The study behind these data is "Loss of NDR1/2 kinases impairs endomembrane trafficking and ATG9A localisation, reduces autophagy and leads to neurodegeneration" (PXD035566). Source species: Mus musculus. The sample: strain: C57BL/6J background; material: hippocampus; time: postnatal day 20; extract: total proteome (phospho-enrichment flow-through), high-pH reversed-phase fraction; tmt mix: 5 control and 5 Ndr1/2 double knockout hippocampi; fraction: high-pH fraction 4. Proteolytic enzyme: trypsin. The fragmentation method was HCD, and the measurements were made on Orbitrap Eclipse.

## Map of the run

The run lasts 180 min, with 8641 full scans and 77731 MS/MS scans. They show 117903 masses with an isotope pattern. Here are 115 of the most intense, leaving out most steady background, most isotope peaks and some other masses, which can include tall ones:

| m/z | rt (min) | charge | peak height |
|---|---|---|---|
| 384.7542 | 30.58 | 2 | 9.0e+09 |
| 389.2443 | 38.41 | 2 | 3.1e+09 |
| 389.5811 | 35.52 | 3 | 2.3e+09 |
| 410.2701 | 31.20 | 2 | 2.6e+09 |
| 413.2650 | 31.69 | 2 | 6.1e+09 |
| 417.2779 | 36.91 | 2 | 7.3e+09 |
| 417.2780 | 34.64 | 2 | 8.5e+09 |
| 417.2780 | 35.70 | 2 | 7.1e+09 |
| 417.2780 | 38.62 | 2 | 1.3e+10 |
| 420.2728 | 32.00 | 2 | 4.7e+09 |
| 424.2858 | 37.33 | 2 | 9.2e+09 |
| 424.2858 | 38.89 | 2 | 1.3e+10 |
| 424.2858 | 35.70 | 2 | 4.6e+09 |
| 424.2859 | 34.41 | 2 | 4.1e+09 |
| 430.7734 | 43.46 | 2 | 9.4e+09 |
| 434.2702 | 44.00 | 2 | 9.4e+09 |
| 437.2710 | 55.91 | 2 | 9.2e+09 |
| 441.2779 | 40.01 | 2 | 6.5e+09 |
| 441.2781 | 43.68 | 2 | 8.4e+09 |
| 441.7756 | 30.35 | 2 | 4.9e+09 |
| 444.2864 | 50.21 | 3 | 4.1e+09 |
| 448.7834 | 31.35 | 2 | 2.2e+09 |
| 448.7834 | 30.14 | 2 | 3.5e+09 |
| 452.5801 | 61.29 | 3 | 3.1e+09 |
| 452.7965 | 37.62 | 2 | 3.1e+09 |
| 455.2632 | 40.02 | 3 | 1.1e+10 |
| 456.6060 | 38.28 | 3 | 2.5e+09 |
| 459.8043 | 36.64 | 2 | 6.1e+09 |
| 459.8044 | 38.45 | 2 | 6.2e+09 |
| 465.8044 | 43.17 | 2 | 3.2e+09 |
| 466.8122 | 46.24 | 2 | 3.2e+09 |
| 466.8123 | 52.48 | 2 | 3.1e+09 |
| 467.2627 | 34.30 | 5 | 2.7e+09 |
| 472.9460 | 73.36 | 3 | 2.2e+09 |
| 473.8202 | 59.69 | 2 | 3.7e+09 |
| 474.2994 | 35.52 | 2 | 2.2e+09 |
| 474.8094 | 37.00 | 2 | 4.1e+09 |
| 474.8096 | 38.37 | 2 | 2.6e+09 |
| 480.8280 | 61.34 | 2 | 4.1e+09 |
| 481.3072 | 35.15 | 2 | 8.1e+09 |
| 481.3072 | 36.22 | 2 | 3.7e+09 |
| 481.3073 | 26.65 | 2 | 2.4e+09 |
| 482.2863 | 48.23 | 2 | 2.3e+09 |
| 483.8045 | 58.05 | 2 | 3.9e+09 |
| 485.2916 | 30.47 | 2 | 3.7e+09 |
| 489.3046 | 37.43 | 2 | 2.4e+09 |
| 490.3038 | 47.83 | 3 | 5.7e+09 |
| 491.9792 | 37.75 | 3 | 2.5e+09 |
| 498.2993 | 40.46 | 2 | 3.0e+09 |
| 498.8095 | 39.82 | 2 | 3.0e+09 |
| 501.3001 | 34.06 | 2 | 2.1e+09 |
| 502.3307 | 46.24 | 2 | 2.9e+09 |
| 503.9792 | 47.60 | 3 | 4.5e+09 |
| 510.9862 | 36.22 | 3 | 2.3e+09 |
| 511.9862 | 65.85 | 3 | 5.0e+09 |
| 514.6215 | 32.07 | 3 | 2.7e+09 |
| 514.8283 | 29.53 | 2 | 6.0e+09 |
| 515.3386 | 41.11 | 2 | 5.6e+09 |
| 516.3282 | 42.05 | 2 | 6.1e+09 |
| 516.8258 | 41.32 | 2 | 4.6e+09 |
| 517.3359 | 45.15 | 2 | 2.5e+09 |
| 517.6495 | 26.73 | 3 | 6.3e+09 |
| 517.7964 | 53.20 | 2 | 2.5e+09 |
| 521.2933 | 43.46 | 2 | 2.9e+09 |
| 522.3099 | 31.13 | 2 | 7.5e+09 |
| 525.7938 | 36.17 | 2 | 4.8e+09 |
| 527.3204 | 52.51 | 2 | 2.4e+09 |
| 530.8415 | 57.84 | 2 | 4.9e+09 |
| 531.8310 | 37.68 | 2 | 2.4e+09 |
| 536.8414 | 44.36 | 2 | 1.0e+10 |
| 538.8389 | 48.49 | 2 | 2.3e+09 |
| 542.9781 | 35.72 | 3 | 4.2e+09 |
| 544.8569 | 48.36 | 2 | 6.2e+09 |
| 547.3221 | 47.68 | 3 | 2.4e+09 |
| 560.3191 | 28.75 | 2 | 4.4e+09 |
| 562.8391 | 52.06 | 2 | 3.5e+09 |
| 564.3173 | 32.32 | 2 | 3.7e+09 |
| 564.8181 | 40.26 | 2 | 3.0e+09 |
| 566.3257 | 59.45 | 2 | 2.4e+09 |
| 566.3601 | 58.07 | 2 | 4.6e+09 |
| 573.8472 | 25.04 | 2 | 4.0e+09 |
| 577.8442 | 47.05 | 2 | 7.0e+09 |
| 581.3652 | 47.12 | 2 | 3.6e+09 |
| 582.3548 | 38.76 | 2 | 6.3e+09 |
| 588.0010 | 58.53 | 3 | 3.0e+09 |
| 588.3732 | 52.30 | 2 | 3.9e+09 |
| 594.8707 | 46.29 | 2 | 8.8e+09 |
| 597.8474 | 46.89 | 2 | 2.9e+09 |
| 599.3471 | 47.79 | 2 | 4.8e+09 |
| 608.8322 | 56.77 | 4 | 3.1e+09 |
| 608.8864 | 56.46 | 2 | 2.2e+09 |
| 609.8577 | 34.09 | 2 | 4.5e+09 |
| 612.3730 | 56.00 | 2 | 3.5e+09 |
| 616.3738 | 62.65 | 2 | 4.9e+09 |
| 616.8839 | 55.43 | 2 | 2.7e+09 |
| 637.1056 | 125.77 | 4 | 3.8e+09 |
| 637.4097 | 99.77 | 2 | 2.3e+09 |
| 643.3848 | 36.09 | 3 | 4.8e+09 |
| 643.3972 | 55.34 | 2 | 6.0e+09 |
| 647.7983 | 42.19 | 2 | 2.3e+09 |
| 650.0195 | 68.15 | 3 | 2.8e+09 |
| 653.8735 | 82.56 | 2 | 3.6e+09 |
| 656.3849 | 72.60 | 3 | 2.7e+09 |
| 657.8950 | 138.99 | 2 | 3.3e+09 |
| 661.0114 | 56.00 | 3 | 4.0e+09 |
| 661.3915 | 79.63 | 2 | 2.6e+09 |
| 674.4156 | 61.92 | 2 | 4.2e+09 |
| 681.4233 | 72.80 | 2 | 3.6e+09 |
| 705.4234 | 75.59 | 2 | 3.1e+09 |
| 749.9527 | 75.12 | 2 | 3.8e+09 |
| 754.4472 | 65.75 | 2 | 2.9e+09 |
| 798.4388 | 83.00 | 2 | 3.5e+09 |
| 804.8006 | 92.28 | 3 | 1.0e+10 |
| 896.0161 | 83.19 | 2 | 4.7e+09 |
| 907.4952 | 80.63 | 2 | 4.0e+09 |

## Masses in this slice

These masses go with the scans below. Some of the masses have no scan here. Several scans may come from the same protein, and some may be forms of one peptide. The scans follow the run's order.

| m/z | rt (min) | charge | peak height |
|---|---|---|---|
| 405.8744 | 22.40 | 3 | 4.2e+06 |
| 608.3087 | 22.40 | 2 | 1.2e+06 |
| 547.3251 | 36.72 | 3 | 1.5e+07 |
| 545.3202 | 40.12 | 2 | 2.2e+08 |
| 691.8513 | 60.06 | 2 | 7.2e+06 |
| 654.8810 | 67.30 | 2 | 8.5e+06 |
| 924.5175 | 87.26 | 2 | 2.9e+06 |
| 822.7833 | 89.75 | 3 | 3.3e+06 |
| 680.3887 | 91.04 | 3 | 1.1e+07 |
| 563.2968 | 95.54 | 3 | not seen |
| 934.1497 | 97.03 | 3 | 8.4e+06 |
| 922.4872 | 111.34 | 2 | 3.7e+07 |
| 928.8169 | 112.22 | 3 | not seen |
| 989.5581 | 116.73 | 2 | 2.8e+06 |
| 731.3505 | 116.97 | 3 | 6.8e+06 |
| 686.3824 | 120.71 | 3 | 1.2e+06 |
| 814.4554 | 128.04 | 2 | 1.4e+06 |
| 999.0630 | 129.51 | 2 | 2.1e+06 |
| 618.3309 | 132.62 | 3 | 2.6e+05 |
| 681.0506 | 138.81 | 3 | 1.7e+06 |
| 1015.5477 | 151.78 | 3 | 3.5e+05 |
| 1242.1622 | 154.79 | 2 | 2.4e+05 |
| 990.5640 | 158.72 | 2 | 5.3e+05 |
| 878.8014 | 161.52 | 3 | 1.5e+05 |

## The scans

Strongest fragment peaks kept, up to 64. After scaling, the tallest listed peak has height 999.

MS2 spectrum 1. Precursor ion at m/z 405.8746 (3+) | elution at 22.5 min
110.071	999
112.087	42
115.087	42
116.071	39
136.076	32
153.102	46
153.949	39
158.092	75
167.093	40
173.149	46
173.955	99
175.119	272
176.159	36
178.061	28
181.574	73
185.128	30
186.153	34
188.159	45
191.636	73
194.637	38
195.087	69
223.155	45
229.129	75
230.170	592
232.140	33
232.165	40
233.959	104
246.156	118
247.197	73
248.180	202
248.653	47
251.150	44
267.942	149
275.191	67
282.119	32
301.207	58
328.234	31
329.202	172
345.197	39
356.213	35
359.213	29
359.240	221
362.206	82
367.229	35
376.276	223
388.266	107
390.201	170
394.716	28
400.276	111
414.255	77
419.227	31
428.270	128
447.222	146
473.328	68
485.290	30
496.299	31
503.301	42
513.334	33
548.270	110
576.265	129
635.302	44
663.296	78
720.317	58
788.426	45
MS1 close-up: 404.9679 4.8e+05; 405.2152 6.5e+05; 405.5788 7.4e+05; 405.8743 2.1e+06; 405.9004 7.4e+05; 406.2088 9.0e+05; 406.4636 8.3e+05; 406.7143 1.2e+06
Identified fragments: 175.119 (y1); 246.156 (y2); 359.240 (y3); 496.299 (y4); 248.653 (y4^2); 390.201 (b1); 447.222 (b2); 576.265 (b3); 663.296 (b4); 720.317 (b5); 158.092 (y1-NH3); 229.129 (y2-NH3); 362.206 (a1); 419.227 (a2); 548.270 (a3); 635.302 (a4); 167.093 (int GH-CO); 185.128 (int LA); 195.087 (int GH); 223.155 (int HL-CO); 251.150 (int HL); 282.119 (int SGH); 110.071 (immonium H); 112.087 (immonium R-NH3); 230.170 (intact tag)
Assignment: [+229.1629]-C[+57.0215]GESGHLAR, probability 0.99
Protein: CCHC-type zinc finger nucleic acid binding protein (Cnbp, P53996)

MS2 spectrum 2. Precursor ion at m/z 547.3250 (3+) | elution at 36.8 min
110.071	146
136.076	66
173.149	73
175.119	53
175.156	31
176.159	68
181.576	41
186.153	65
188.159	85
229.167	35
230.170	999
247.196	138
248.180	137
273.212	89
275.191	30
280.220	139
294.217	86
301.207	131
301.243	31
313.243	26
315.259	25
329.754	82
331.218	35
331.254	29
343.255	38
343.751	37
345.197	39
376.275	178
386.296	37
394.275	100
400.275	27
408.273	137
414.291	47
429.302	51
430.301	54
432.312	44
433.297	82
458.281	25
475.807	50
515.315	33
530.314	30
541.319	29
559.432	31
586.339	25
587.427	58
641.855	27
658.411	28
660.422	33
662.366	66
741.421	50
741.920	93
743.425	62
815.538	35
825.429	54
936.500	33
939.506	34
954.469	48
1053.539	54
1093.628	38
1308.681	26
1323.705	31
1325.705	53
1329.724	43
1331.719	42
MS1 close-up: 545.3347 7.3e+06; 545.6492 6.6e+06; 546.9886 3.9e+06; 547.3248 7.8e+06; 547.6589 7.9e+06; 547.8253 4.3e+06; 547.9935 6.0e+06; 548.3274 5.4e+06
Identified fragments: 376.275 (y1); 433.297 (y2); 662.366 (y4); 825.429 (y5); 954.469 (y6); 1053.539 (y7); 587.427 (b1); 294.217 (b1^2); 343.751 (b2^2); 815.538 (b3); 408.273 (b3^2); 1093.628 (b5); 530.314 (y3-NH3); 559.432 (a1); 541.319 (p-H2O^3); 136.076 (immonium Y); 230.170 (intact tag)
Assignment: [+229.1629]-K[+229.1629]VEYDNGK[+229.1629], probability 0.99
Protein: CD109 antigen (Cd109, Q8R422)

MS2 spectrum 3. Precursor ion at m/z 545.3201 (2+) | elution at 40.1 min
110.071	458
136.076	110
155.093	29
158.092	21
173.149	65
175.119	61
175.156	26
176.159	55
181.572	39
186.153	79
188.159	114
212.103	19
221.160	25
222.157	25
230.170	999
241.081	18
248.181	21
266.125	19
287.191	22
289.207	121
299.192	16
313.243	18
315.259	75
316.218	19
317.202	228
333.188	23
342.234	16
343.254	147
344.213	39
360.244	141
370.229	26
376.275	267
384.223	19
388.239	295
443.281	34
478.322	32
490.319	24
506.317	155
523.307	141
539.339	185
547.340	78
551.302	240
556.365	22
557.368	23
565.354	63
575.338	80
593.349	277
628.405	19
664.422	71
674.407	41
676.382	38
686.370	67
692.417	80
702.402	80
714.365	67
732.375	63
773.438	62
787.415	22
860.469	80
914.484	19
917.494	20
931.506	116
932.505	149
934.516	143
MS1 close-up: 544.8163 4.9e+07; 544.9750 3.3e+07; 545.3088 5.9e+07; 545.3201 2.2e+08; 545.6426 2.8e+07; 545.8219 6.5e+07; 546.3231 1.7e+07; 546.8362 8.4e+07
Identified fragments: none made
Assignment: unknown

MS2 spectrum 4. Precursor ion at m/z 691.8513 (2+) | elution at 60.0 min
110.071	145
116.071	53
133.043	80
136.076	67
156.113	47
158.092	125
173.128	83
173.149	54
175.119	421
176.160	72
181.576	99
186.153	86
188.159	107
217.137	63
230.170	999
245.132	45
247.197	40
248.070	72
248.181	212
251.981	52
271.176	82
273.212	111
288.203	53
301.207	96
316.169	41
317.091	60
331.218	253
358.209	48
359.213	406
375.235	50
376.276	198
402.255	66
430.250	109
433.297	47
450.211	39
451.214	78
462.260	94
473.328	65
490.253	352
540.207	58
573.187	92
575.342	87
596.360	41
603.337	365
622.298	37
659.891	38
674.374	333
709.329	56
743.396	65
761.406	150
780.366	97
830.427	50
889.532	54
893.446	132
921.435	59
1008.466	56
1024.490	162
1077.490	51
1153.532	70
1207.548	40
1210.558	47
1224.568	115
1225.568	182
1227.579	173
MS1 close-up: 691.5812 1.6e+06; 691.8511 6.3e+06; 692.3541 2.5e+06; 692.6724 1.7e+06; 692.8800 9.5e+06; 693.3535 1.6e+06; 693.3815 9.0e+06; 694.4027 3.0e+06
Identified fragments: 175.119 (y1); 288.203 (y2); 375.235 (y3); 622.298 (y5); 709.329 (y6); 780.366 (y7); 893.446 (y8); 1024.490 (y9); 359.213 (b1); 490.253 (b2); 603.337 (b3); 674.374 (b4); 761.406 (b5); 921.435 (b6); 1008.466 (b7); 158.092 (y1-NH3); 271.176 (y2-NH3); 358.209 (y3-NH3); 743.396 (b5-H2O); 1077.490 (b8-H2O); 331.218 (a1); 575.342 (a3); 217.137 (int ML-CO); 245.132 (int ML); 248.070 (int SC[+57.0215]); 316.169 (int MLA); 133.043 (immonium C(cam)); 230.170 (intact tag)
Assignment: [+229.1629]-EMLASC[+57.0215]SSLR, probability 0.99
Protein: Leucine--tRNA ligase, cytoplasmic (Lars1, Q8BMJ2)

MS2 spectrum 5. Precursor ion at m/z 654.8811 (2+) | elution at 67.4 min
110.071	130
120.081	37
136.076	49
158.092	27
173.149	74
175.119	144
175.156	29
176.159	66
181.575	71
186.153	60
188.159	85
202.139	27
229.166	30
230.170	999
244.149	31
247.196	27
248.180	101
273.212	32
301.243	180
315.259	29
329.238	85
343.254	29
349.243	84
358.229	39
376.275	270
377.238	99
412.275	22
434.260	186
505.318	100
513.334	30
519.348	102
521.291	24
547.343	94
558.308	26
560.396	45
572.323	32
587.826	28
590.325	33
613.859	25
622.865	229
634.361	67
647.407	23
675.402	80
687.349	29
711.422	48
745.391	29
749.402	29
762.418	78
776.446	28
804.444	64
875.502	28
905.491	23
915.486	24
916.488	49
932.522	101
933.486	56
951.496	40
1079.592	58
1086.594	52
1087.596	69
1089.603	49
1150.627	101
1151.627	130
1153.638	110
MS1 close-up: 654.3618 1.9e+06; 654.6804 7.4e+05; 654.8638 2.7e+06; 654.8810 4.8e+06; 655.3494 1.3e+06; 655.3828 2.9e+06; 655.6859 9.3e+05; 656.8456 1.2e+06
Identified fragments: 376.275 (y1); 505.318 (y2); 634.361 (y3); 762.418 (y4); 875.502 (y5); 932.522 (y6); 377.238 (b1); 434.260 (b2); 547.343 (b3); 675.402 (b4); 804.444 (b5); 933.486 (b6); 745.391 (y4-NH3); 349.243 (a1); 519.348 (a3); 647.407 (a4); 776.446 (a5); 905.491 (a6); 120.081 (immonium F); 230.170 (intact tag)
Assignment: [+229.1629]-FGIQEEK[+229.1629], probability 0.99
Protein: WASH complex subunit 4 (Washc4, Q3UMB9)

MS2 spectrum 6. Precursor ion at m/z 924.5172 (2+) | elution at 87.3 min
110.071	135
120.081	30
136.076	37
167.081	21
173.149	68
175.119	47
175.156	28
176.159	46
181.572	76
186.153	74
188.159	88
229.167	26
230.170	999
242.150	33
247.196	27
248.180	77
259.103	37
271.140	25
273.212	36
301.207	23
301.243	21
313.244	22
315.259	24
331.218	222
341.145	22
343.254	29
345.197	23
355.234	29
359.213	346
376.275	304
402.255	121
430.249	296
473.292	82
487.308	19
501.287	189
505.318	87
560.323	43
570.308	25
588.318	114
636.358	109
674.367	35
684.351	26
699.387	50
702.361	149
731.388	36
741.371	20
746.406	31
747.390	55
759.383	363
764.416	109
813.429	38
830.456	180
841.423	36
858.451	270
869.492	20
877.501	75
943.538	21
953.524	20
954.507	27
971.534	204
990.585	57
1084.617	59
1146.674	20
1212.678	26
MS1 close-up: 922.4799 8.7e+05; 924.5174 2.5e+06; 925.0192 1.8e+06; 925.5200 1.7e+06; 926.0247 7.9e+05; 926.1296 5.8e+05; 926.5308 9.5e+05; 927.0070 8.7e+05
Identified fragments: 376.275 (y1); 505.318 (y2); 636.358 (y3); 764.416 (y4); 877.501 (y5); 990.585 (y6); 1146.674 (y8); 359.213 (b1); 430.249 (b2); 501.287 (b3); 588.318 (b4); 702.361 (b5); 759.383 (b6); 858.451 (b7); 971.534 (b8); 1084.617 (b9); 1212.678 (b10); 487.308 (y2-H2O); 746.406 (y4-H2O); 747.390 (y4-NH3); 570.308 (b4-H2O); 684.351 (b5-H2O); 741.371 (b6-H2O); 841.423 (b7-NH3); 953.524 (b8-H2O); 954.507 (b8-NH3); 331.218 (a1); 402.255 (a2); 473.292 (a3); 560.323 (a4); 674.367 (a5); 731.388 (a6); 830.456 (a7); 943.538 (a8); 242.150 (int IQ); 259.103 (int SNG); 271.140 (int NGV); 355.234 (int LIQ); 230.170 (intact tag)
Assignment: [+229.1629]-EAASNGVLIQMEK[+229.1629], probability 0.99
Protein: Cerebellin-1 (Cbln1, Q9R171)

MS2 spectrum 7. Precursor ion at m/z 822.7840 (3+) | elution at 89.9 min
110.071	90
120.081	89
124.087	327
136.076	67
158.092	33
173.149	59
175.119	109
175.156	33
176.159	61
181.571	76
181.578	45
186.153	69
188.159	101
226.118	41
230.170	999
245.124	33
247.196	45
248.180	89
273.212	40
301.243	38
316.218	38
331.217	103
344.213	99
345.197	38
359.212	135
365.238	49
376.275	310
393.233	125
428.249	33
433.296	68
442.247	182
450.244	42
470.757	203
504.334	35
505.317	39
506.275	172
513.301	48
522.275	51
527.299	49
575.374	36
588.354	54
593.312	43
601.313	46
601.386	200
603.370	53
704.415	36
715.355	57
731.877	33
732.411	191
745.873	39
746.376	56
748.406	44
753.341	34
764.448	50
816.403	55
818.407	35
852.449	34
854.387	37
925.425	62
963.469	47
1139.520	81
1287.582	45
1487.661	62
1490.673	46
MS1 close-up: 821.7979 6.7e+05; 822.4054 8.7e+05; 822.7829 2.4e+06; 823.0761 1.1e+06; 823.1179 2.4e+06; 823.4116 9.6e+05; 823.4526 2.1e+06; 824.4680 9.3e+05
Identified fragments: 376.275 (y1); 504.334 (y2); 601.386 (y3); 764.448 (y4); 344.213 (b1); 601.313 (b4); 715.355 (b5); 816.403 (b6); 963.469 (b7); 745.873 (b11^2); 316.218 (a1); 120.081 (immonium F); 136.076 (immonium Y); 230.170 (intact tag); 746.376 (b11^2 M+1)
Assignment: [+229.1629]-NAGENTFLREEIVYPQK[+229.1629], probability 0.99
Protein: Solute carrier family 53 member 1 (Xpr1, Q9Z0U0)

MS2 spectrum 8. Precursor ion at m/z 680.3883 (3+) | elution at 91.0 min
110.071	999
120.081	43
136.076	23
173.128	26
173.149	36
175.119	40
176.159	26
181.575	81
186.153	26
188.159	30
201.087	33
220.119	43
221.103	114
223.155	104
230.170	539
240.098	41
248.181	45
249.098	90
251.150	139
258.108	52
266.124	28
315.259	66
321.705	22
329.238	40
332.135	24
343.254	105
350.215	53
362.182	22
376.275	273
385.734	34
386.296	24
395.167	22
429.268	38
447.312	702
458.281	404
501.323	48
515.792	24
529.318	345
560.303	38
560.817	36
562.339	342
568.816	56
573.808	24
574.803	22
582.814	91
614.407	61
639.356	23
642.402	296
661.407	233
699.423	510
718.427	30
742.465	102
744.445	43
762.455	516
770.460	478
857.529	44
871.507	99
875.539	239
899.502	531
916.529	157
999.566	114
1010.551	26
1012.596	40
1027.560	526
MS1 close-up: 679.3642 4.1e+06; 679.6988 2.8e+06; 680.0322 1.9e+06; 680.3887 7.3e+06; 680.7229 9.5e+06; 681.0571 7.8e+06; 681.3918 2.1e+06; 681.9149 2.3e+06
Identified fragments: 376.275 (y1); 447.312 (y2); 562.339 (y3); 661.407 (y4); 762.455 (y5); 875.539 (y6); 1012.596 (y7); 343.254 (b1); 458.281 (b2); 529.318 (b3); 642.402 (b4); 699.423 (b5); 770.460 (b6); 899.502 (b7); 1027.560 (b8); 582.814 (b9^2); 639.356 (b10^2); 744.445 (y5-H2O); 857.529 (y6-H2O); 429.268 (y6-H2O^2); 573.808 (b9-H2O^2); 315.259 (a1); 501.323 (a3); 614.407 (a4); 742.465 (a6); 871.507 (a7); 999.566 (a8); 201.087 (int AE); 223.155 (int HL-CO); 240.098 (int EQ-H2O); 251.150 (int HL); 258.108 (int EQ); 266.124 (int QH); 395.167 (int EQH); 110.071 (immonium H); 230.170 (intact tag)
Assignment: [+229.1629]-LDALGAEQHLTVDAK[+229.1629], probability 0.99
Protein: ADP-sugar pyrophosphatase (Nudt5, Q9JKX6)

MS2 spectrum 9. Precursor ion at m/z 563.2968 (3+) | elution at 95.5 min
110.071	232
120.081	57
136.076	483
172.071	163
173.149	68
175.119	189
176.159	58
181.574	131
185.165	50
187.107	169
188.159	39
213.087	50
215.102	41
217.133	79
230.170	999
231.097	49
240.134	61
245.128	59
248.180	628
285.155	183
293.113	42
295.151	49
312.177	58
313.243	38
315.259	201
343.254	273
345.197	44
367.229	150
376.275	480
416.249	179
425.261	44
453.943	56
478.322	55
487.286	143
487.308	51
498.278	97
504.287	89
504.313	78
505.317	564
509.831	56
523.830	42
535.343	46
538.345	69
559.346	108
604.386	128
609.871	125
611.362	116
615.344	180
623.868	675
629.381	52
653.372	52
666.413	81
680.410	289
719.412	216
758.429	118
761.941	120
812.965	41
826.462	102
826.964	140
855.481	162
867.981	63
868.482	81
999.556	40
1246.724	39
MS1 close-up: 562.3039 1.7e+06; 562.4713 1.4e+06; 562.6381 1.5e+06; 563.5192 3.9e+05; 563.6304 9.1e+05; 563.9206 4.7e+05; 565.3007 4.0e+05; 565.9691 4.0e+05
Identified fragments: 175.119 (y1); 312.177 (y2); 425.261 (y3); 538.345 (y4); 653.372 (y5); 416.249 (b1); 487.286 (b2); 615.344 (b3); 295.151 (y2-NH3); 110.071 (immonium H); 136.076 (immonium Y); 230.170 (intact tag)
Assignment: [+229.1629]-WAQYEQDLLHR, probability 0.99
Protein: Protein phosphatase 1 regulatory inhibitor subunit 16B (Ppp1r16b, Q8VHQ3)

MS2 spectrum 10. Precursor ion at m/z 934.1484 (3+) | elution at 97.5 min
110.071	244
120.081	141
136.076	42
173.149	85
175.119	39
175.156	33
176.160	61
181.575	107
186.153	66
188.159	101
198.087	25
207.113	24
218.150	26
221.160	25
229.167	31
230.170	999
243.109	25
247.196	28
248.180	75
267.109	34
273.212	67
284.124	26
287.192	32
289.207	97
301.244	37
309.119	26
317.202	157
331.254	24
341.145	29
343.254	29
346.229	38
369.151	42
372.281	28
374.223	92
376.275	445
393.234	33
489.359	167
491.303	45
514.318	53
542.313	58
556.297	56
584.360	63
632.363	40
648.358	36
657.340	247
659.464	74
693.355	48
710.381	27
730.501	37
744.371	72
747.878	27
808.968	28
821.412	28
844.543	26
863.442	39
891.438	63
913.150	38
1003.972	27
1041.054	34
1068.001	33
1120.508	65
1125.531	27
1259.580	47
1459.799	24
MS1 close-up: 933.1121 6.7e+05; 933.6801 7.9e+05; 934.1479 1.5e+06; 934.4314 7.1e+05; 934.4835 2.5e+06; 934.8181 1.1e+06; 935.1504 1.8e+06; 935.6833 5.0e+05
Identified fragments: 376.275 (y1); 489.359 (y2); 659.464 (y4); 730.501 (y5); 844.543 (y6); 317.202 (b1); 374.223 (b2); 542.313 (b4); 657.340 (b5); 744.371 (b6); 891.438 (b7); 1120.508 (b9); 1259.580 (b10-NH3); 289.207 (a1); 346.229 (a2); 514.318 (a4); 863.442 (a7); 243.109 (int NAG); 284.124 (int PAD); 341.145 (int GPAD); 120.081 (immonium F); 230.170 (intact tag)
Assignment: [+229.1629]-SGPADSFNDRVFASEM[+15.9949]NAGIIK[+229.1629], probability 0.99
Protein: Leucine--tRNA ligase, cytoplasmic (Lars1, Q8BMJ2)

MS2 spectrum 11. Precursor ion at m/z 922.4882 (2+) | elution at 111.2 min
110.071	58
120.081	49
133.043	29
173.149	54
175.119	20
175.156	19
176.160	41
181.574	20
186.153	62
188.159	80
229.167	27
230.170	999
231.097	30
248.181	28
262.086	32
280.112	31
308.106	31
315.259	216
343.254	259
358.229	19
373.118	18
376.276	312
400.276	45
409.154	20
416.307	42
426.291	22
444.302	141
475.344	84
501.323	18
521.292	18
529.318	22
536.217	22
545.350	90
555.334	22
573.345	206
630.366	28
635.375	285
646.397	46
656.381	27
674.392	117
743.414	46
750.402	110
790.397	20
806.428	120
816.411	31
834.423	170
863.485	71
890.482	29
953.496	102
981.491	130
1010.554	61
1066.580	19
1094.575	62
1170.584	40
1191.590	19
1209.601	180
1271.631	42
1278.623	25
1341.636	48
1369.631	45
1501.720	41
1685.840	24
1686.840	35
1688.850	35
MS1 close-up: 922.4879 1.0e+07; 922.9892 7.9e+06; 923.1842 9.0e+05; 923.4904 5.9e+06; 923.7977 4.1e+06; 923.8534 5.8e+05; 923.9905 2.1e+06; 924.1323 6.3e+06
Identified fragments: 376.276 (y1); 475.344 (y2); 635.375 (y3); 750.402 (y4); 863.485 (y5); 1010.554 (y6); 1170.584 (y7); 1271.631 (y8); 1501.720 (y10); 343.254 (b1); 444.302 (b2); 573.345 (b3); 674.392 (b4); 834.423 (b5); 981.491 (b6); 1094.575 (b7); 1209.601 (b8); 1369.631 (b9); 426.291 (b2-H2O); 555.334 (b3-H2O); 656.381 (b4-H2O); 816.411 (b5-H2O); 1191.590 (b8-H2O); 315.259 (a1); 416.307 (a2); 545.350 (a3); 646.397 (a4); 806.428 (a5); 953.496 (a6); 1066.580 (a7); 1341.636 (a9); 231.097 (int TE); 262.086 (int TC[+57.0215]); 280.112 (int C[+57.0215]F-CO); 308.106 (int C[+57.0215]F); 409.154 (int TC[+57.0215]F); 536.217 (int C[+57.0215]FLD); 120.081 (immonium F); 133.043 (immonium C(cam)); 230.170 (intact tag)
Assignment: [+229.1629]-LTETC[+57.0215]FLDC[+57.0215]VK[+229.1629], probability 0.99
Protein: Mitochondrial import inner membrane translocase subunit Tim9 (Timm9, Q9WV98)

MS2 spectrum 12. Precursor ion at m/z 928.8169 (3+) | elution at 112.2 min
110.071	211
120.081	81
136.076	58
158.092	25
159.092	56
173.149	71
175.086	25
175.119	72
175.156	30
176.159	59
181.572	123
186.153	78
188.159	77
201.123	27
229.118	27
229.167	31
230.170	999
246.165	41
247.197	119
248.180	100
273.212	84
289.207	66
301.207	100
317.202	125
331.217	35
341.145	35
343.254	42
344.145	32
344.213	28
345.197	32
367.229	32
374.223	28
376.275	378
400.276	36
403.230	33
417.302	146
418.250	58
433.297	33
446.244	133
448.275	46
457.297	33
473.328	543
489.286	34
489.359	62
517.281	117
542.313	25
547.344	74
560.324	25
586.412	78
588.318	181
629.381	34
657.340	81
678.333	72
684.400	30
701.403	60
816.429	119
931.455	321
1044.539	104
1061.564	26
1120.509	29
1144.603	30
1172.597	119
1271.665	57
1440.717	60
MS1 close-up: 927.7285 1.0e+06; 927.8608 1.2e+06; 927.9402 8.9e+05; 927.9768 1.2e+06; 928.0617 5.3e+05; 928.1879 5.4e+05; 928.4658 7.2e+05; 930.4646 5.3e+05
Relative to scan 10, this peptide measures about 15.99 Da lighter. Shared peaks include scan 10's b1, b2, b4, b5, b9, y1 and y2.
Identified fragments: 376.275 (y1); 489.359 (y2); 317.202 (b1); 374.223 (b2); 542.313 (b4); 657.340 (b5); 1120.509 (b9); 289.207 (a1); 120.081 (immonium F); 230.170 (intact tag)
Assignment: [+229.1629]-SGPADSFNDRVFASEMNAGIIK[+229.1629], probability 0.90
Protein: Leucine--tRNA ligase, cytoplasmic (Lars1, Q8BMJ2)

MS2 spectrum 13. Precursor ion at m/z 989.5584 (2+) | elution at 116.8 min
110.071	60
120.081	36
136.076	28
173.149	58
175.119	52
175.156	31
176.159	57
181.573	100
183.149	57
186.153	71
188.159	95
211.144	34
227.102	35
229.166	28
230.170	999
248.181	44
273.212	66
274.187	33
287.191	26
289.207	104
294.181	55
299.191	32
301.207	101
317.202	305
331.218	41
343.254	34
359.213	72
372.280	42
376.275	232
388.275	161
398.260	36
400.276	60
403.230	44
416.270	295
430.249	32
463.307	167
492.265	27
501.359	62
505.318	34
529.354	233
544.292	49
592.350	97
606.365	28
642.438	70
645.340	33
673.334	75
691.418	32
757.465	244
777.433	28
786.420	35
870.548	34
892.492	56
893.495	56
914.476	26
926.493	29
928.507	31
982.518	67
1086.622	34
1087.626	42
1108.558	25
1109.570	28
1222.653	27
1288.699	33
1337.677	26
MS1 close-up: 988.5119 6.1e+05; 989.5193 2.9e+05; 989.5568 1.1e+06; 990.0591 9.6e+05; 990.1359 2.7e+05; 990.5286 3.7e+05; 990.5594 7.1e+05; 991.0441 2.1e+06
Identified fragments: 376.275 (y1); 463.307 (y2); 592.350 (y3); 691.418 (y4); 892.492 (y6); 1108.558 (y8); 317.202 (b1); 416.270 (b2); 529.354 (b3); 642.438 (b4); 757.465 (b5); 870.548 (b6); 1086.622 (b8); 398.260 (b2-H2O); 289.207 (a1); 388.275 (a2); 501.359 (a3); 230.170 (intact tag); 893.495 (y6 M+1); 1087.626 (b8 M+1); 1109.570 (y8 M+1)
Assignment: [+229.1629]-SVLLDLTDSNVESK[+229.1629], probability 0.99
Protein: CD109 antigen (Cd109, Q8R422)

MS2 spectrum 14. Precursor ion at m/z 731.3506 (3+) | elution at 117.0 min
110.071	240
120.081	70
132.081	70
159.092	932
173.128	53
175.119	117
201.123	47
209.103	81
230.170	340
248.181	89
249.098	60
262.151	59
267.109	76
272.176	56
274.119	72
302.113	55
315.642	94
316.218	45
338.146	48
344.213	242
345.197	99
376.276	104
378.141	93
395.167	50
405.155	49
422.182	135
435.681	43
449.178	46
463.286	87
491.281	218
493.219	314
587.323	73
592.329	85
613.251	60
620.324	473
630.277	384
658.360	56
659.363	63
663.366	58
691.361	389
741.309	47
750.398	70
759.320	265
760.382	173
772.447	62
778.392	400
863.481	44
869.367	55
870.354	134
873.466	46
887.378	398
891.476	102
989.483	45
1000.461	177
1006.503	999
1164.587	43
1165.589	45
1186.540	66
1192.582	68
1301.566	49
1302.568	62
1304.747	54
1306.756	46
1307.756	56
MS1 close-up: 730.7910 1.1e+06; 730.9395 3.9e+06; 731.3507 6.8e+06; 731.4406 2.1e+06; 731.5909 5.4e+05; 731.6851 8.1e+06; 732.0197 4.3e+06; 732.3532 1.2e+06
Identified fragments: 175.119 (y1); 262.151 (y2); 422.182 (y3); 493.219 (y4); 630.277 (y5); 315.642 (y5^2); 759.320 (y6); 887.378 (y7); 1000.461 (y8); 1186.540 (y9); 1301.566 (y10); 344.213 (b1); 491.281 (b2); 620.324 (b3); 691.361 (b4); 778.392 (b5); 891.476 (b6); 1006.503 (b7); 1192.582 (b8); 405.155 (y3-NH3); 613.251 (y5-NH3); 741.309 (y6-H2O); 869.367 (y7-H2O); 870.354 (y7-NH3); 435.681 (y7-NH3^2); 760.382 (b5-H2O); 873.466 (b6-H2O); 989.483 (b7-NH3); 316.218 (a1); 463.286 (a2); 592.329 (a3); 663.366 (a4); 750.398 (a5); 863.481 (a6); 1164.587 (a8); 173.128 (int SL-CO); 201.123 (int SL); 209.103 (int HA); 249.098 (int EH-H2O); 267.109 (int EH); 274.119 (int DW-CO); 302.113 (int DW); 338.146 (int EHA); 395.167 (int QEH); 110.071 (immonium H); 120.081 (immonium F); 159.092 (immonium W); 230.170 (intact tag); 1165.589 (a8 M+1); 1302.568 (y10 M+1)
Assignment: [+229.1629]-NFEASLDWLQEHAC[+57.0215]SR, probability 0.99
Protein: Leucine--tRNA ligase, cytoplasmic (Lars1, Q8BMJ2)

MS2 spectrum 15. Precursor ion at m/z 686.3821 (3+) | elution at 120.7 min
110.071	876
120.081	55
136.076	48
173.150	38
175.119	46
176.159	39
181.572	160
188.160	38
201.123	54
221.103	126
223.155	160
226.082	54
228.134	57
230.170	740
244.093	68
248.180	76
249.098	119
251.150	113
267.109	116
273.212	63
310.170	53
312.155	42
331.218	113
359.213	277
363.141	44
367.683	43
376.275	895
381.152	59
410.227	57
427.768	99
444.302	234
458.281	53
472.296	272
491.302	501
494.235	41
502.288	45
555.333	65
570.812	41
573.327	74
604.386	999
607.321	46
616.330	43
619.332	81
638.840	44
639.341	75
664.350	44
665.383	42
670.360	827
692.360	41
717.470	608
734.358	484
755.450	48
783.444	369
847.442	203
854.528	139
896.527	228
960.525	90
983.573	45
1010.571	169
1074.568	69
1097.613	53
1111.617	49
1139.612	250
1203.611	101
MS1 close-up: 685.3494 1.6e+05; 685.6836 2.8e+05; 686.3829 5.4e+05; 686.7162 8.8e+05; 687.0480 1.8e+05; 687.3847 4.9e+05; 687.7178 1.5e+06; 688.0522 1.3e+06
Identified fragments: 376.275 (y1); 491.302 (y2); 604.386 (y3); 717.470 (y4); 854.528 (y5); 427.768 (y5^2); 983.573 (y6); 1097.613 (y7); 359.213 (b1); 472.296 (b2); 619.332 (b3); 734.358 (b4); 847.442 (b5); 960.525 (b6); 1074.568 (b7); 1203.611 (b8); 555.333 (b3-CH4SO); 670.360 (b4-CH4SO); 783.444 (b5-CH4SO); 896.527 (b6-CH4SO); 1010.571 (b7-CH4SO); 1139.612 (b8-CH4SO); 331.218 (a1); 444.302 (a2); 223.155 (int HL-CO); 226.082 (int NE-H2O); 228.134 (int LN); 244.093 (int NE); 249.098 (int EH-H2O); 251.150 (int HL); 267.109 (int EH); 363.141 (int NEH-H2O); 381.152 (int NEH); 494.235 (int LNEH); 110.071 (immonium H); 230.170 (intact tag)
Assignment: [+229.1629]-EIM[+15.9949]DILNEHLLDK[+229.1629], probability 0.99
Protein: WASH complex subunit 4 (Washc4, Q3UMB9)

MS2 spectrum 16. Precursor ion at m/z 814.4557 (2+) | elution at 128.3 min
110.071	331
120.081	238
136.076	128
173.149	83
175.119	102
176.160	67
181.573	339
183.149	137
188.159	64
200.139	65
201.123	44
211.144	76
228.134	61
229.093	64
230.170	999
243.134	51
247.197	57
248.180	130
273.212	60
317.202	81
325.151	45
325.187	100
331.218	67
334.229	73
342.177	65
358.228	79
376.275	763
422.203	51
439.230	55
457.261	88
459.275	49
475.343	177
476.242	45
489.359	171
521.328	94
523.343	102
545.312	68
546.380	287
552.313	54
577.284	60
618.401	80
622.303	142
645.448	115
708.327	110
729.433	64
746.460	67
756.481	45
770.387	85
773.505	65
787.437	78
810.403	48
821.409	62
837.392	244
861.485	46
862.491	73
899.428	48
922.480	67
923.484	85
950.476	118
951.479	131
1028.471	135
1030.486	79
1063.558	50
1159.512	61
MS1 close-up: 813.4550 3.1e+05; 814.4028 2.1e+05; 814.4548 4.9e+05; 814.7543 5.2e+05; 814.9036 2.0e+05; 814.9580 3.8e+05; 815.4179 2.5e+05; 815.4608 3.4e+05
Identified fragments: none made
Assignment: no peptide assigned

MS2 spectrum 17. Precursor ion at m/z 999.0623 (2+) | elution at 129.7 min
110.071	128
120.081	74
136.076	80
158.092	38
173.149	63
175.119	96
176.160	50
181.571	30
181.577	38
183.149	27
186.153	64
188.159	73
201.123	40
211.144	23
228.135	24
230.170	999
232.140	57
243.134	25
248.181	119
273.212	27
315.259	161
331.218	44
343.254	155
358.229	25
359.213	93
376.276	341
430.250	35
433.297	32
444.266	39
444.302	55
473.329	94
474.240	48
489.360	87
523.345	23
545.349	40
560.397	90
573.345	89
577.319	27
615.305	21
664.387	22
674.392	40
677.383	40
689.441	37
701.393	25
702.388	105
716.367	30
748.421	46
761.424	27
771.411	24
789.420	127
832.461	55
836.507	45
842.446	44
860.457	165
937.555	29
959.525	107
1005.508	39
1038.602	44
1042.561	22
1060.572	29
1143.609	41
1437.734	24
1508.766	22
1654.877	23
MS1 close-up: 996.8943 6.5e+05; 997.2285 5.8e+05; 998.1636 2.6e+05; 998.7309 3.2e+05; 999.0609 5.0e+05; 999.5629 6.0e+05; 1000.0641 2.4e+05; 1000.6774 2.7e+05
Identified fragments: 376.276 (y1); 489.360 (y2); 560.397 (y3); 689.441 (y4); 836.507 (y5); 937.555 (y6); 1038.602 (y7); 1654.877 (y13); 343.254 (b1); 444.302 (b2); 573.345 (b3); 702.388 (b4); 789.420 (b5); 860.457 (b6); 959.525 (b7); 1060.572 (b8); 1437.734 (b11); 1508.766 (b12); 771.411 (b5-H2O); 842.446 (b6-H2O); 1042.561 (b8-H2O); 1143.609 (b9-H2O); 315.259 (a1); 545.349 (a3); 674.392 (a4); 761.424 (a5); 832.461 (a6); 201.123 (int VT); 120.081 (immonium F); 230.170 (intact tag)
Assignment: [+229.1629]-ITEESAVTTFEALK[+229.1629], probability 0.99
Protein: E3 ubiquitin-protein ligase Rnf220 (Rnf220, Q6PDX6)

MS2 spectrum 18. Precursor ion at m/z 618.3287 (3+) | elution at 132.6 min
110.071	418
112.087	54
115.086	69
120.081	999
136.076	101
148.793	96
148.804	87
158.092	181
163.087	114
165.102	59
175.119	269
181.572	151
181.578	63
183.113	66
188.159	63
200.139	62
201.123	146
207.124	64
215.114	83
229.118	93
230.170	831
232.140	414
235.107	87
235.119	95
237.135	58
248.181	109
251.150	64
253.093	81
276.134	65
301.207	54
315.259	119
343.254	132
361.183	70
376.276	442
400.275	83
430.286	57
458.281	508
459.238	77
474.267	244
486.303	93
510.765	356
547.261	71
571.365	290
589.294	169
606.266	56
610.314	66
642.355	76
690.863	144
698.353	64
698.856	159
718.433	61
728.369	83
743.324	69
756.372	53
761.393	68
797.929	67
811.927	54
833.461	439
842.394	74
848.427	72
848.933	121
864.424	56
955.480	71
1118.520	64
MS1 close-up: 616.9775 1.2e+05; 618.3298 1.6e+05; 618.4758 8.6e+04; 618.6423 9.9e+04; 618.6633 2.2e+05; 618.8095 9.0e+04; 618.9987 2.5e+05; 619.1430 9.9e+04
Identified fragments: 175.119 (y1); 232.140 (y2); 361.183 (y3); 474.267 (y4); 589.294 (y5); 510.765 (y8^2); 698.353 (y11^2); 343.254 (b1); 458.281 (b2); 571.365 (b3); 718.433 (b4); 833.461 (b5); 158.092 (y1-NH3); 215.114 (y2-NH3); 728.369 (y6-NH3); 1118.520 (y9-NH3); 315.259 (a1); 430.286 (a2); 201.123 (int DL-CO); 229.118 (int DL); 276.134 (int FQ); 547.261 (int DFQR); 112.087 (immonium R-NH3); 120.081 (immonium F); 230.170 (intact tag)
Assignment: [+229.1629]-IDLFDFQRDIEGR, probability 0.99
Protein: F-box/LRR-repeat protein 20 (Fbxl20, Q9CZV8)

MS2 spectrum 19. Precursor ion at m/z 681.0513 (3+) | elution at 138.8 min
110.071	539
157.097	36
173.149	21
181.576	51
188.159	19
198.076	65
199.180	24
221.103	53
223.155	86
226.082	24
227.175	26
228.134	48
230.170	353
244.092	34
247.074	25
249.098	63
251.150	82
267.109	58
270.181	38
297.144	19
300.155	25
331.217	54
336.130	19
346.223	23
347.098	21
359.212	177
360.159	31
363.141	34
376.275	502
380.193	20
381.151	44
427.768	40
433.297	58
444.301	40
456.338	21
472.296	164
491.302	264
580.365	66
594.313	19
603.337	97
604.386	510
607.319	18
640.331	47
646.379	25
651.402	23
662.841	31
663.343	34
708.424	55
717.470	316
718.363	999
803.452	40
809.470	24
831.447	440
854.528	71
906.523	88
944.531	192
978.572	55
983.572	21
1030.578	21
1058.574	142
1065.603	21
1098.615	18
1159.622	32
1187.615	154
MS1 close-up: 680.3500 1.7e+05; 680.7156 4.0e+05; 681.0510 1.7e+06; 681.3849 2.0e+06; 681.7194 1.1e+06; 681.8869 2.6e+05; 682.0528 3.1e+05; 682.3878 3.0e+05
Compared with scan 15, the neutral mass is about 15.99 Da lighter. Recurring here: scan 15's b2, y1, y2, y3, y4, y5, y5^2 and y6. Shifted by that mass: that scan's b3 to 603.337, b4 to 718.363, b5 to 831.447, b6 to 944.531, b7 to 1058.574.
Identified fragments: 376.275 (y1); 491.302 (y2); 604.386 (y3); 717.470 (y4); 854.528 (y5); 427.768 (y5^2); 983.572 (y6); 359.212 (b1); 472.296 (b2); 603.337 (b3); 718.363 (b4); 831.447 (b5); 944.531 (b6); 1058.574 (b7); 1187.615 (b8); 662.841 (b9^2); 331.217 (a1); 444.301 (a2); 803.452 (a5); 1030.578 (a7); 1159.622 (a8); 199.180 (int IL-CO); 223.155 (int HL-CO); 226.082 (int NE-H2O); 227.175 (int IL); 228.134 (int LN); 244.092 (int NE); 247.074 (int MD); 249.098 (int EH-H2O); 251.150 (int HL); 267.109 (int EH); 360.159 (int IMD); 363.141 (int NEH-H2O); 380.193 (int EHL); 381.151 (int NEH); 110.071 (immonium H); 230.170 (intact tag); 663.343 (b9^2 M+1)
Assignment: [+229.1629]-EIMDILNEHLLDK[+229.1629], probability 0.99
Protein: WASH complex subunit 4 (Washc4, Q3UMB9)

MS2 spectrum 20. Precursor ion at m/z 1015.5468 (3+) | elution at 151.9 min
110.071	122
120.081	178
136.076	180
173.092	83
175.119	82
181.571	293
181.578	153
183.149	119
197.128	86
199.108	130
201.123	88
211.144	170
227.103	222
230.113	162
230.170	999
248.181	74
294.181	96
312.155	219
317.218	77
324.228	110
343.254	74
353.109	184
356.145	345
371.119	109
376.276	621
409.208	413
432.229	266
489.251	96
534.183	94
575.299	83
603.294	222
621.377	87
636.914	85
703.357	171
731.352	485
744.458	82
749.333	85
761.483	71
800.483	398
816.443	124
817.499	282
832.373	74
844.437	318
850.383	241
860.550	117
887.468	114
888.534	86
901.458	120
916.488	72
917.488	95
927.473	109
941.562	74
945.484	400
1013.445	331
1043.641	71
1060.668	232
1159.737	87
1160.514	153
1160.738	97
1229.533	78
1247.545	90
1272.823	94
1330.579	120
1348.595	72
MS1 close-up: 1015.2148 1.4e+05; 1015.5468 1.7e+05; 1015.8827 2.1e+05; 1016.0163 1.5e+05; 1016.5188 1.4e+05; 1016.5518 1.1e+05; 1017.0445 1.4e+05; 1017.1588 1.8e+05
Identified fragments: 376.276 (y1); 761.483 (y4); 860.550 (y5); 1060.668 (y7); 1159.737 (y8); 1272.823 (y9); 636.914 (y9^2); 432.229 (b2); 489.251 (b3); 603.294 (b4); 731.352 (b5); 844.437 (b6); 945.484 (b7); 744.458 (y4-NH3); 1043.641 (y7-NH3); 927.473 (b7-H2O); 575.299 (a4); 703.357 (a5); 816.443 (a6); 917.488 (a7); 356.145 (int PEE); 230.170 (intact tag); 1160.738 (y8 M+1)
Assignment: [+229.1629]-SDGNQLTPEEIENDLVTVVTQRK[+229.1629] via the M+1 peak, probability 0.95
Protein: CD109 antigen (Cd109, Q8R422)

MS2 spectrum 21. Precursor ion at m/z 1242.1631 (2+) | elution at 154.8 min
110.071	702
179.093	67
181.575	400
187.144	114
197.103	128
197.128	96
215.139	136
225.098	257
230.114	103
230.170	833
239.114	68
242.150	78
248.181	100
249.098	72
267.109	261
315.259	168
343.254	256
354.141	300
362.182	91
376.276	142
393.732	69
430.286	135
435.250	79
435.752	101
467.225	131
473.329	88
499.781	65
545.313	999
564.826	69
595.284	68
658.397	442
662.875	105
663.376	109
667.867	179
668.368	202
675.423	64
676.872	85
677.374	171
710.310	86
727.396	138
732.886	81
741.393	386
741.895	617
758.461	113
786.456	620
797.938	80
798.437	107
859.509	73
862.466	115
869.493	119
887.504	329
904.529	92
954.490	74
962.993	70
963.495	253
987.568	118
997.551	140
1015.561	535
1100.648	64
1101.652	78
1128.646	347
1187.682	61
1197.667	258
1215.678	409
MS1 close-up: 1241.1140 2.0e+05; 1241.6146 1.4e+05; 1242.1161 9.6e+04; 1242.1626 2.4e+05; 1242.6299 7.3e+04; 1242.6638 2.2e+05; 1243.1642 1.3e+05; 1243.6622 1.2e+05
Identified fragments: 343.254 (b1); 430.286 (b2); 545.313 (b3); 658.397 (b4); 786.456 (b5); 887.504 (b6); 1015.561 (b7); 1128.646 (b8); 1215.678 (b9); 676.872 (b10^2); 741.393 (b11^2); 797.938 (b12^2); 962.993 (b15^2); 869.493 (b6-H2O); 997.551 (b7-H2O); 1197.667 (b9-H2O); 667.867 (b10-H2O^2); 732.886 (b11-NH3^2); 315.259 (a1); 758.461 (a5); 859.509 (a6); 987.568 (a7); 1100.648 (a8); 1187.682 (a9); 187.144 (int LT-CO); 197.103 (int SH-CO); 197.128 (int LT-H2O); 215.139 (int LT); 225.098 (int SH); 230.114 (int QT); 239.114 (int HE-CO); 242.150 (int LQ); 249.098 (int HE-H2O); 267.109 (int HE); 354.141 (int SHE); 467.225 (int LSHE); 110.071 (immonium H); 230.170 (intact tag); 668.368 (b10-H2O^2 M+1); 741.895 (b11^2 M+1); 798.437 (b12^2 M+1); 1101.652 (a8 M+1)
Assignment: [+229.1629]-LSDLQTQLSHEIQSDVLTIN, probability 0.99
Protein: DNA-directed RNA polymerase II subunit RPB3 (Polr2c, P97760)

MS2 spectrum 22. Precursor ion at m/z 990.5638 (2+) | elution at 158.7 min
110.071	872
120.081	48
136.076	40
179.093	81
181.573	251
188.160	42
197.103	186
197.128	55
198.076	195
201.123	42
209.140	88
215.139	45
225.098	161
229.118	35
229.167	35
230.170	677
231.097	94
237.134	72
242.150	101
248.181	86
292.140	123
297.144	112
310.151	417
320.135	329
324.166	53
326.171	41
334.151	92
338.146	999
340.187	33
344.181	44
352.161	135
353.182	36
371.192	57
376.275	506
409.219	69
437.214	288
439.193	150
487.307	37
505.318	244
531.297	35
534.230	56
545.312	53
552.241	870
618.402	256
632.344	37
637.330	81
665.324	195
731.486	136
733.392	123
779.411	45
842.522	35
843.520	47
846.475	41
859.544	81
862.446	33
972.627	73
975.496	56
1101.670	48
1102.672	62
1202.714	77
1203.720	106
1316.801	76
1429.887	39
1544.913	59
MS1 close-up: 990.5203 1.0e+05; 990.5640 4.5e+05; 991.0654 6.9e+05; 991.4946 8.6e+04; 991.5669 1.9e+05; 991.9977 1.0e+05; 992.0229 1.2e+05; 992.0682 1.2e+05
Identified fragments: 376.275 (y1); 505.318 (y2); 618.402 (y3); 731.486 (y4); 859.544 (y5); 972.627 (y6); 1101.670 (y7); 1202.714 (y8); 338.146 (b3); 437.214 (b4); 552.241 (b5); 665.324 (b6); 487.307 (y2-H2O); 842.522 (y5-NH3); 320.135 (b3-H2O); 534.230 (b5-H2O); 310.151 (a3); 409.219 (a4); 637.330 (a6); 197.103 (int SH-CO); 197.128 (int LT-H2O); 201.123 (int DL-CO); 209.140 (int HV-CO); 215.139 (int LT); 225.098 (int SH); 229.118 (int DL); 231.097 (int TE); 237.134 (int HV); 242.150 (int LQ); 324.166 (int SHV); 326.171 (int LTE-H2O); 344.181 (int LTE); 352.161 (int HVD); 353.182 (int ELQ-H2O); 371.192 (int ELQ); 439.193 (int SHVD); 110.071 (immonium H); 230.170 (intact tag); 1102.672 (y7 M+1); 1203.720 (y8 M+1)
Assignment: [+42.0106]-ASHVDLLTELQLLEK[+229.1629], probability 0.99
Protein: Protein phosphatase 1 regulatory inhibitor subunit 16B (Ppp1r16b, Q8VHQ3)

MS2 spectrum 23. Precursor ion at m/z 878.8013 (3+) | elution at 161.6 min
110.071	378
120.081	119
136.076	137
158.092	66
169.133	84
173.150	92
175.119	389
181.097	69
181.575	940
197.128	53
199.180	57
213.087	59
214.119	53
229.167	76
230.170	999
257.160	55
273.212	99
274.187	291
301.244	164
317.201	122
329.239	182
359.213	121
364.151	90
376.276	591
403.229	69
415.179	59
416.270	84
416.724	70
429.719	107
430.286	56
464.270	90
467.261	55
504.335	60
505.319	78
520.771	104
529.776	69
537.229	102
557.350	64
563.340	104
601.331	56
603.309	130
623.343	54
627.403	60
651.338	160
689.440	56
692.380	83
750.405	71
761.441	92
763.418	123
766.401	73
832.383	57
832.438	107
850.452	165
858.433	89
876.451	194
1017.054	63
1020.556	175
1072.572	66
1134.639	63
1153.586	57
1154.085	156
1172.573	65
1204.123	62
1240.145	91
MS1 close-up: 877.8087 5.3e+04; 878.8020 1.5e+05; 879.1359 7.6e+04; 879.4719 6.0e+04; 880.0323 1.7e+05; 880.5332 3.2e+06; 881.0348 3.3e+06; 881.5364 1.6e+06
Identified fragments: 175.119 (y1); 274.187 (y2); 403.229 (y3); 603.309 (y5); 832.383 (y7); 1153.586 (y21^2); 329.239 (b1); 416.270 (b2); 563.340 (b3); 692.380 (b4); 763.418 (b5); 850.452 (b6); 1020.556 (b8); 158.092 (y1-NH3); 257.160 (y2-NH3); 832.438 (b6-H2O); 301.244 (a1); 364.151 (int SFE); 120.081 (immonium F); 230.170 (intact tag)
Assignment: [+229.1629]-VSFEASVALLEASLRNDAEEVR, probability 0.99
Protein: Protein phosphatase 1 regulatory inhibitor subunit 16B (Ppp1r16b, Q8VHQ3)

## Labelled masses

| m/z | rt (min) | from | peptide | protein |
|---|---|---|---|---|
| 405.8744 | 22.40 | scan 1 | [+229.1629]-C[+57.0215]GESGHLAR | Cnbp |
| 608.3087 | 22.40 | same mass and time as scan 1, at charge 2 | [+229.1629]-C[+57.0215]GESGHLAR | Cnbp |
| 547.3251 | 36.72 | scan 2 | [+229.1629]-K[+229.1629]VEYDNGK[+229.1629] | Cd109 |
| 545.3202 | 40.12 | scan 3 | no label | - |
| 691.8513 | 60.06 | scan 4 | [+229.1629]-EMLASC[+57.0215]SSLR | Lars1 |
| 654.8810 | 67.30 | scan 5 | [+229.1629]-FGIQEEK[+229.1629] | Washc4 |
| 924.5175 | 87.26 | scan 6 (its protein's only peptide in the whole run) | [+229.1629]-EAASNGVLIQMEK[+229.1629] | Cbln1 (rests on one peptide) |
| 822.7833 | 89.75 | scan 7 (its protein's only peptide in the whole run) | [+229.1629]-NAGENTFLREEIVYPQK[+229.1629] | Xpr1 (rests on one peptide) |
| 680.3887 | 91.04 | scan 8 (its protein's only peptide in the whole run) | [+229.1629]-LDALGAEQHLTVDAK[+229.1629] | Nudt5 (rests on one peptide) |
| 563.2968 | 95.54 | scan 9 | [+229.1629]-WAQYEQDLLHR | Ppp1r16b |
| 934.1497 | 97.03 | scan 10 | [+229.1629]-SGPADSFNDRVFASEM[+15.9949]NAGIIK[+229.1629] | Lars1 |
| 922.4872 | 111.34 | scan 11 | [+229.1629]-LTETC[+57.0215]FLDC[+57.0215]VK[+229.1629] | Timm9 |
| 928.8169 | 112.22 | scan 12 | [+229.1629]-SGPADSFNDRVFASEMNAGIIK[+229.1629] | Lars1 |
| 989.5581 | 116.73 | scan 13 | [+229.1629]-SVLLDLTDSNVESK[+229.1629] | Cd109 |
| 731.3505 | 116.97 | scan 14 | [+229.1629]-NFEASLDWLQEHAC[+57.0215]SR | Lars1 |
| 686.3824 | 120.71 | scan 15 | [+229.1629]-EIM[+15.9949]DILNEHLLDK[+229.1629] | Washc4 |
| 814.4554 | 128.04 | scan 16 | no label | - |
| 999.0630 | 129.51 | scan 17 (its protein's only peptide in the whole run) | [+229.1629]-ITEESAVTTFEALK[+229.1629] | Rnf220 (rests on one peptide) |
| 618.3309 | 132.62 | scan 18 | [+229.1629]-IDLFDFQRDIEGR | Fbxl20 |
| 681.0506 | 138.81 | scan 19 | [+229.1629]-EIMDILNEHLLDK[+229.1629] | Washc4 |
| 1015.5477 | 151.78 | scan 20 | [+229.1629]-SDGNQLTPEEIENDLVTVVTQRK[+229.1629] via the M+1 peak | Cd109 |
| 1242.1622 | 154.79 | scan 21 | [+229.1629]-LSDLQTQLSHEIQSDVLTIN | Polr2c |
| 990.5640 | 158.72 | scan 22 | [+42.0106]-ASHVDLLTELQLLEK[+229.1629] | Ppp1r16b |
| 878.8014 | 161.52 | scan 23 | [+229.1629]-VSFEASVALLEASLRNDAEEVR | Ppp1r16b |

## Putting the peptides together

- Scans 2, 13 and 20: 3 peptides of CD109 antigen (Cd109, Q8R422). These scans cover residues 380-402, 865-878 and 1339-1346 of its 1442 residues.
- Scans 4, 10, 12 and 14: 3 peptides of Leucine--tRNA ligase, cytoplasmic (Lars1, Q8BMJ2). These scans cover residues 562-577 and 778-809 of its 1178 residues.
- Scans 5, 15 and 19: 2 peptides of WASH complex subunit 4 (Washc4, Q3UMB9). These scans cover residues 234-240 and 663-675 of its 1173 residues.
- Scans 9, 22 and 23: 3 peptides of Protein phosphatase 1 regulatory inhibitor subunit 16B (Ppp1r16b, Q8VHQ3). These scans cover residues 2-16, 37-47 and 64-85 of its 568 residues.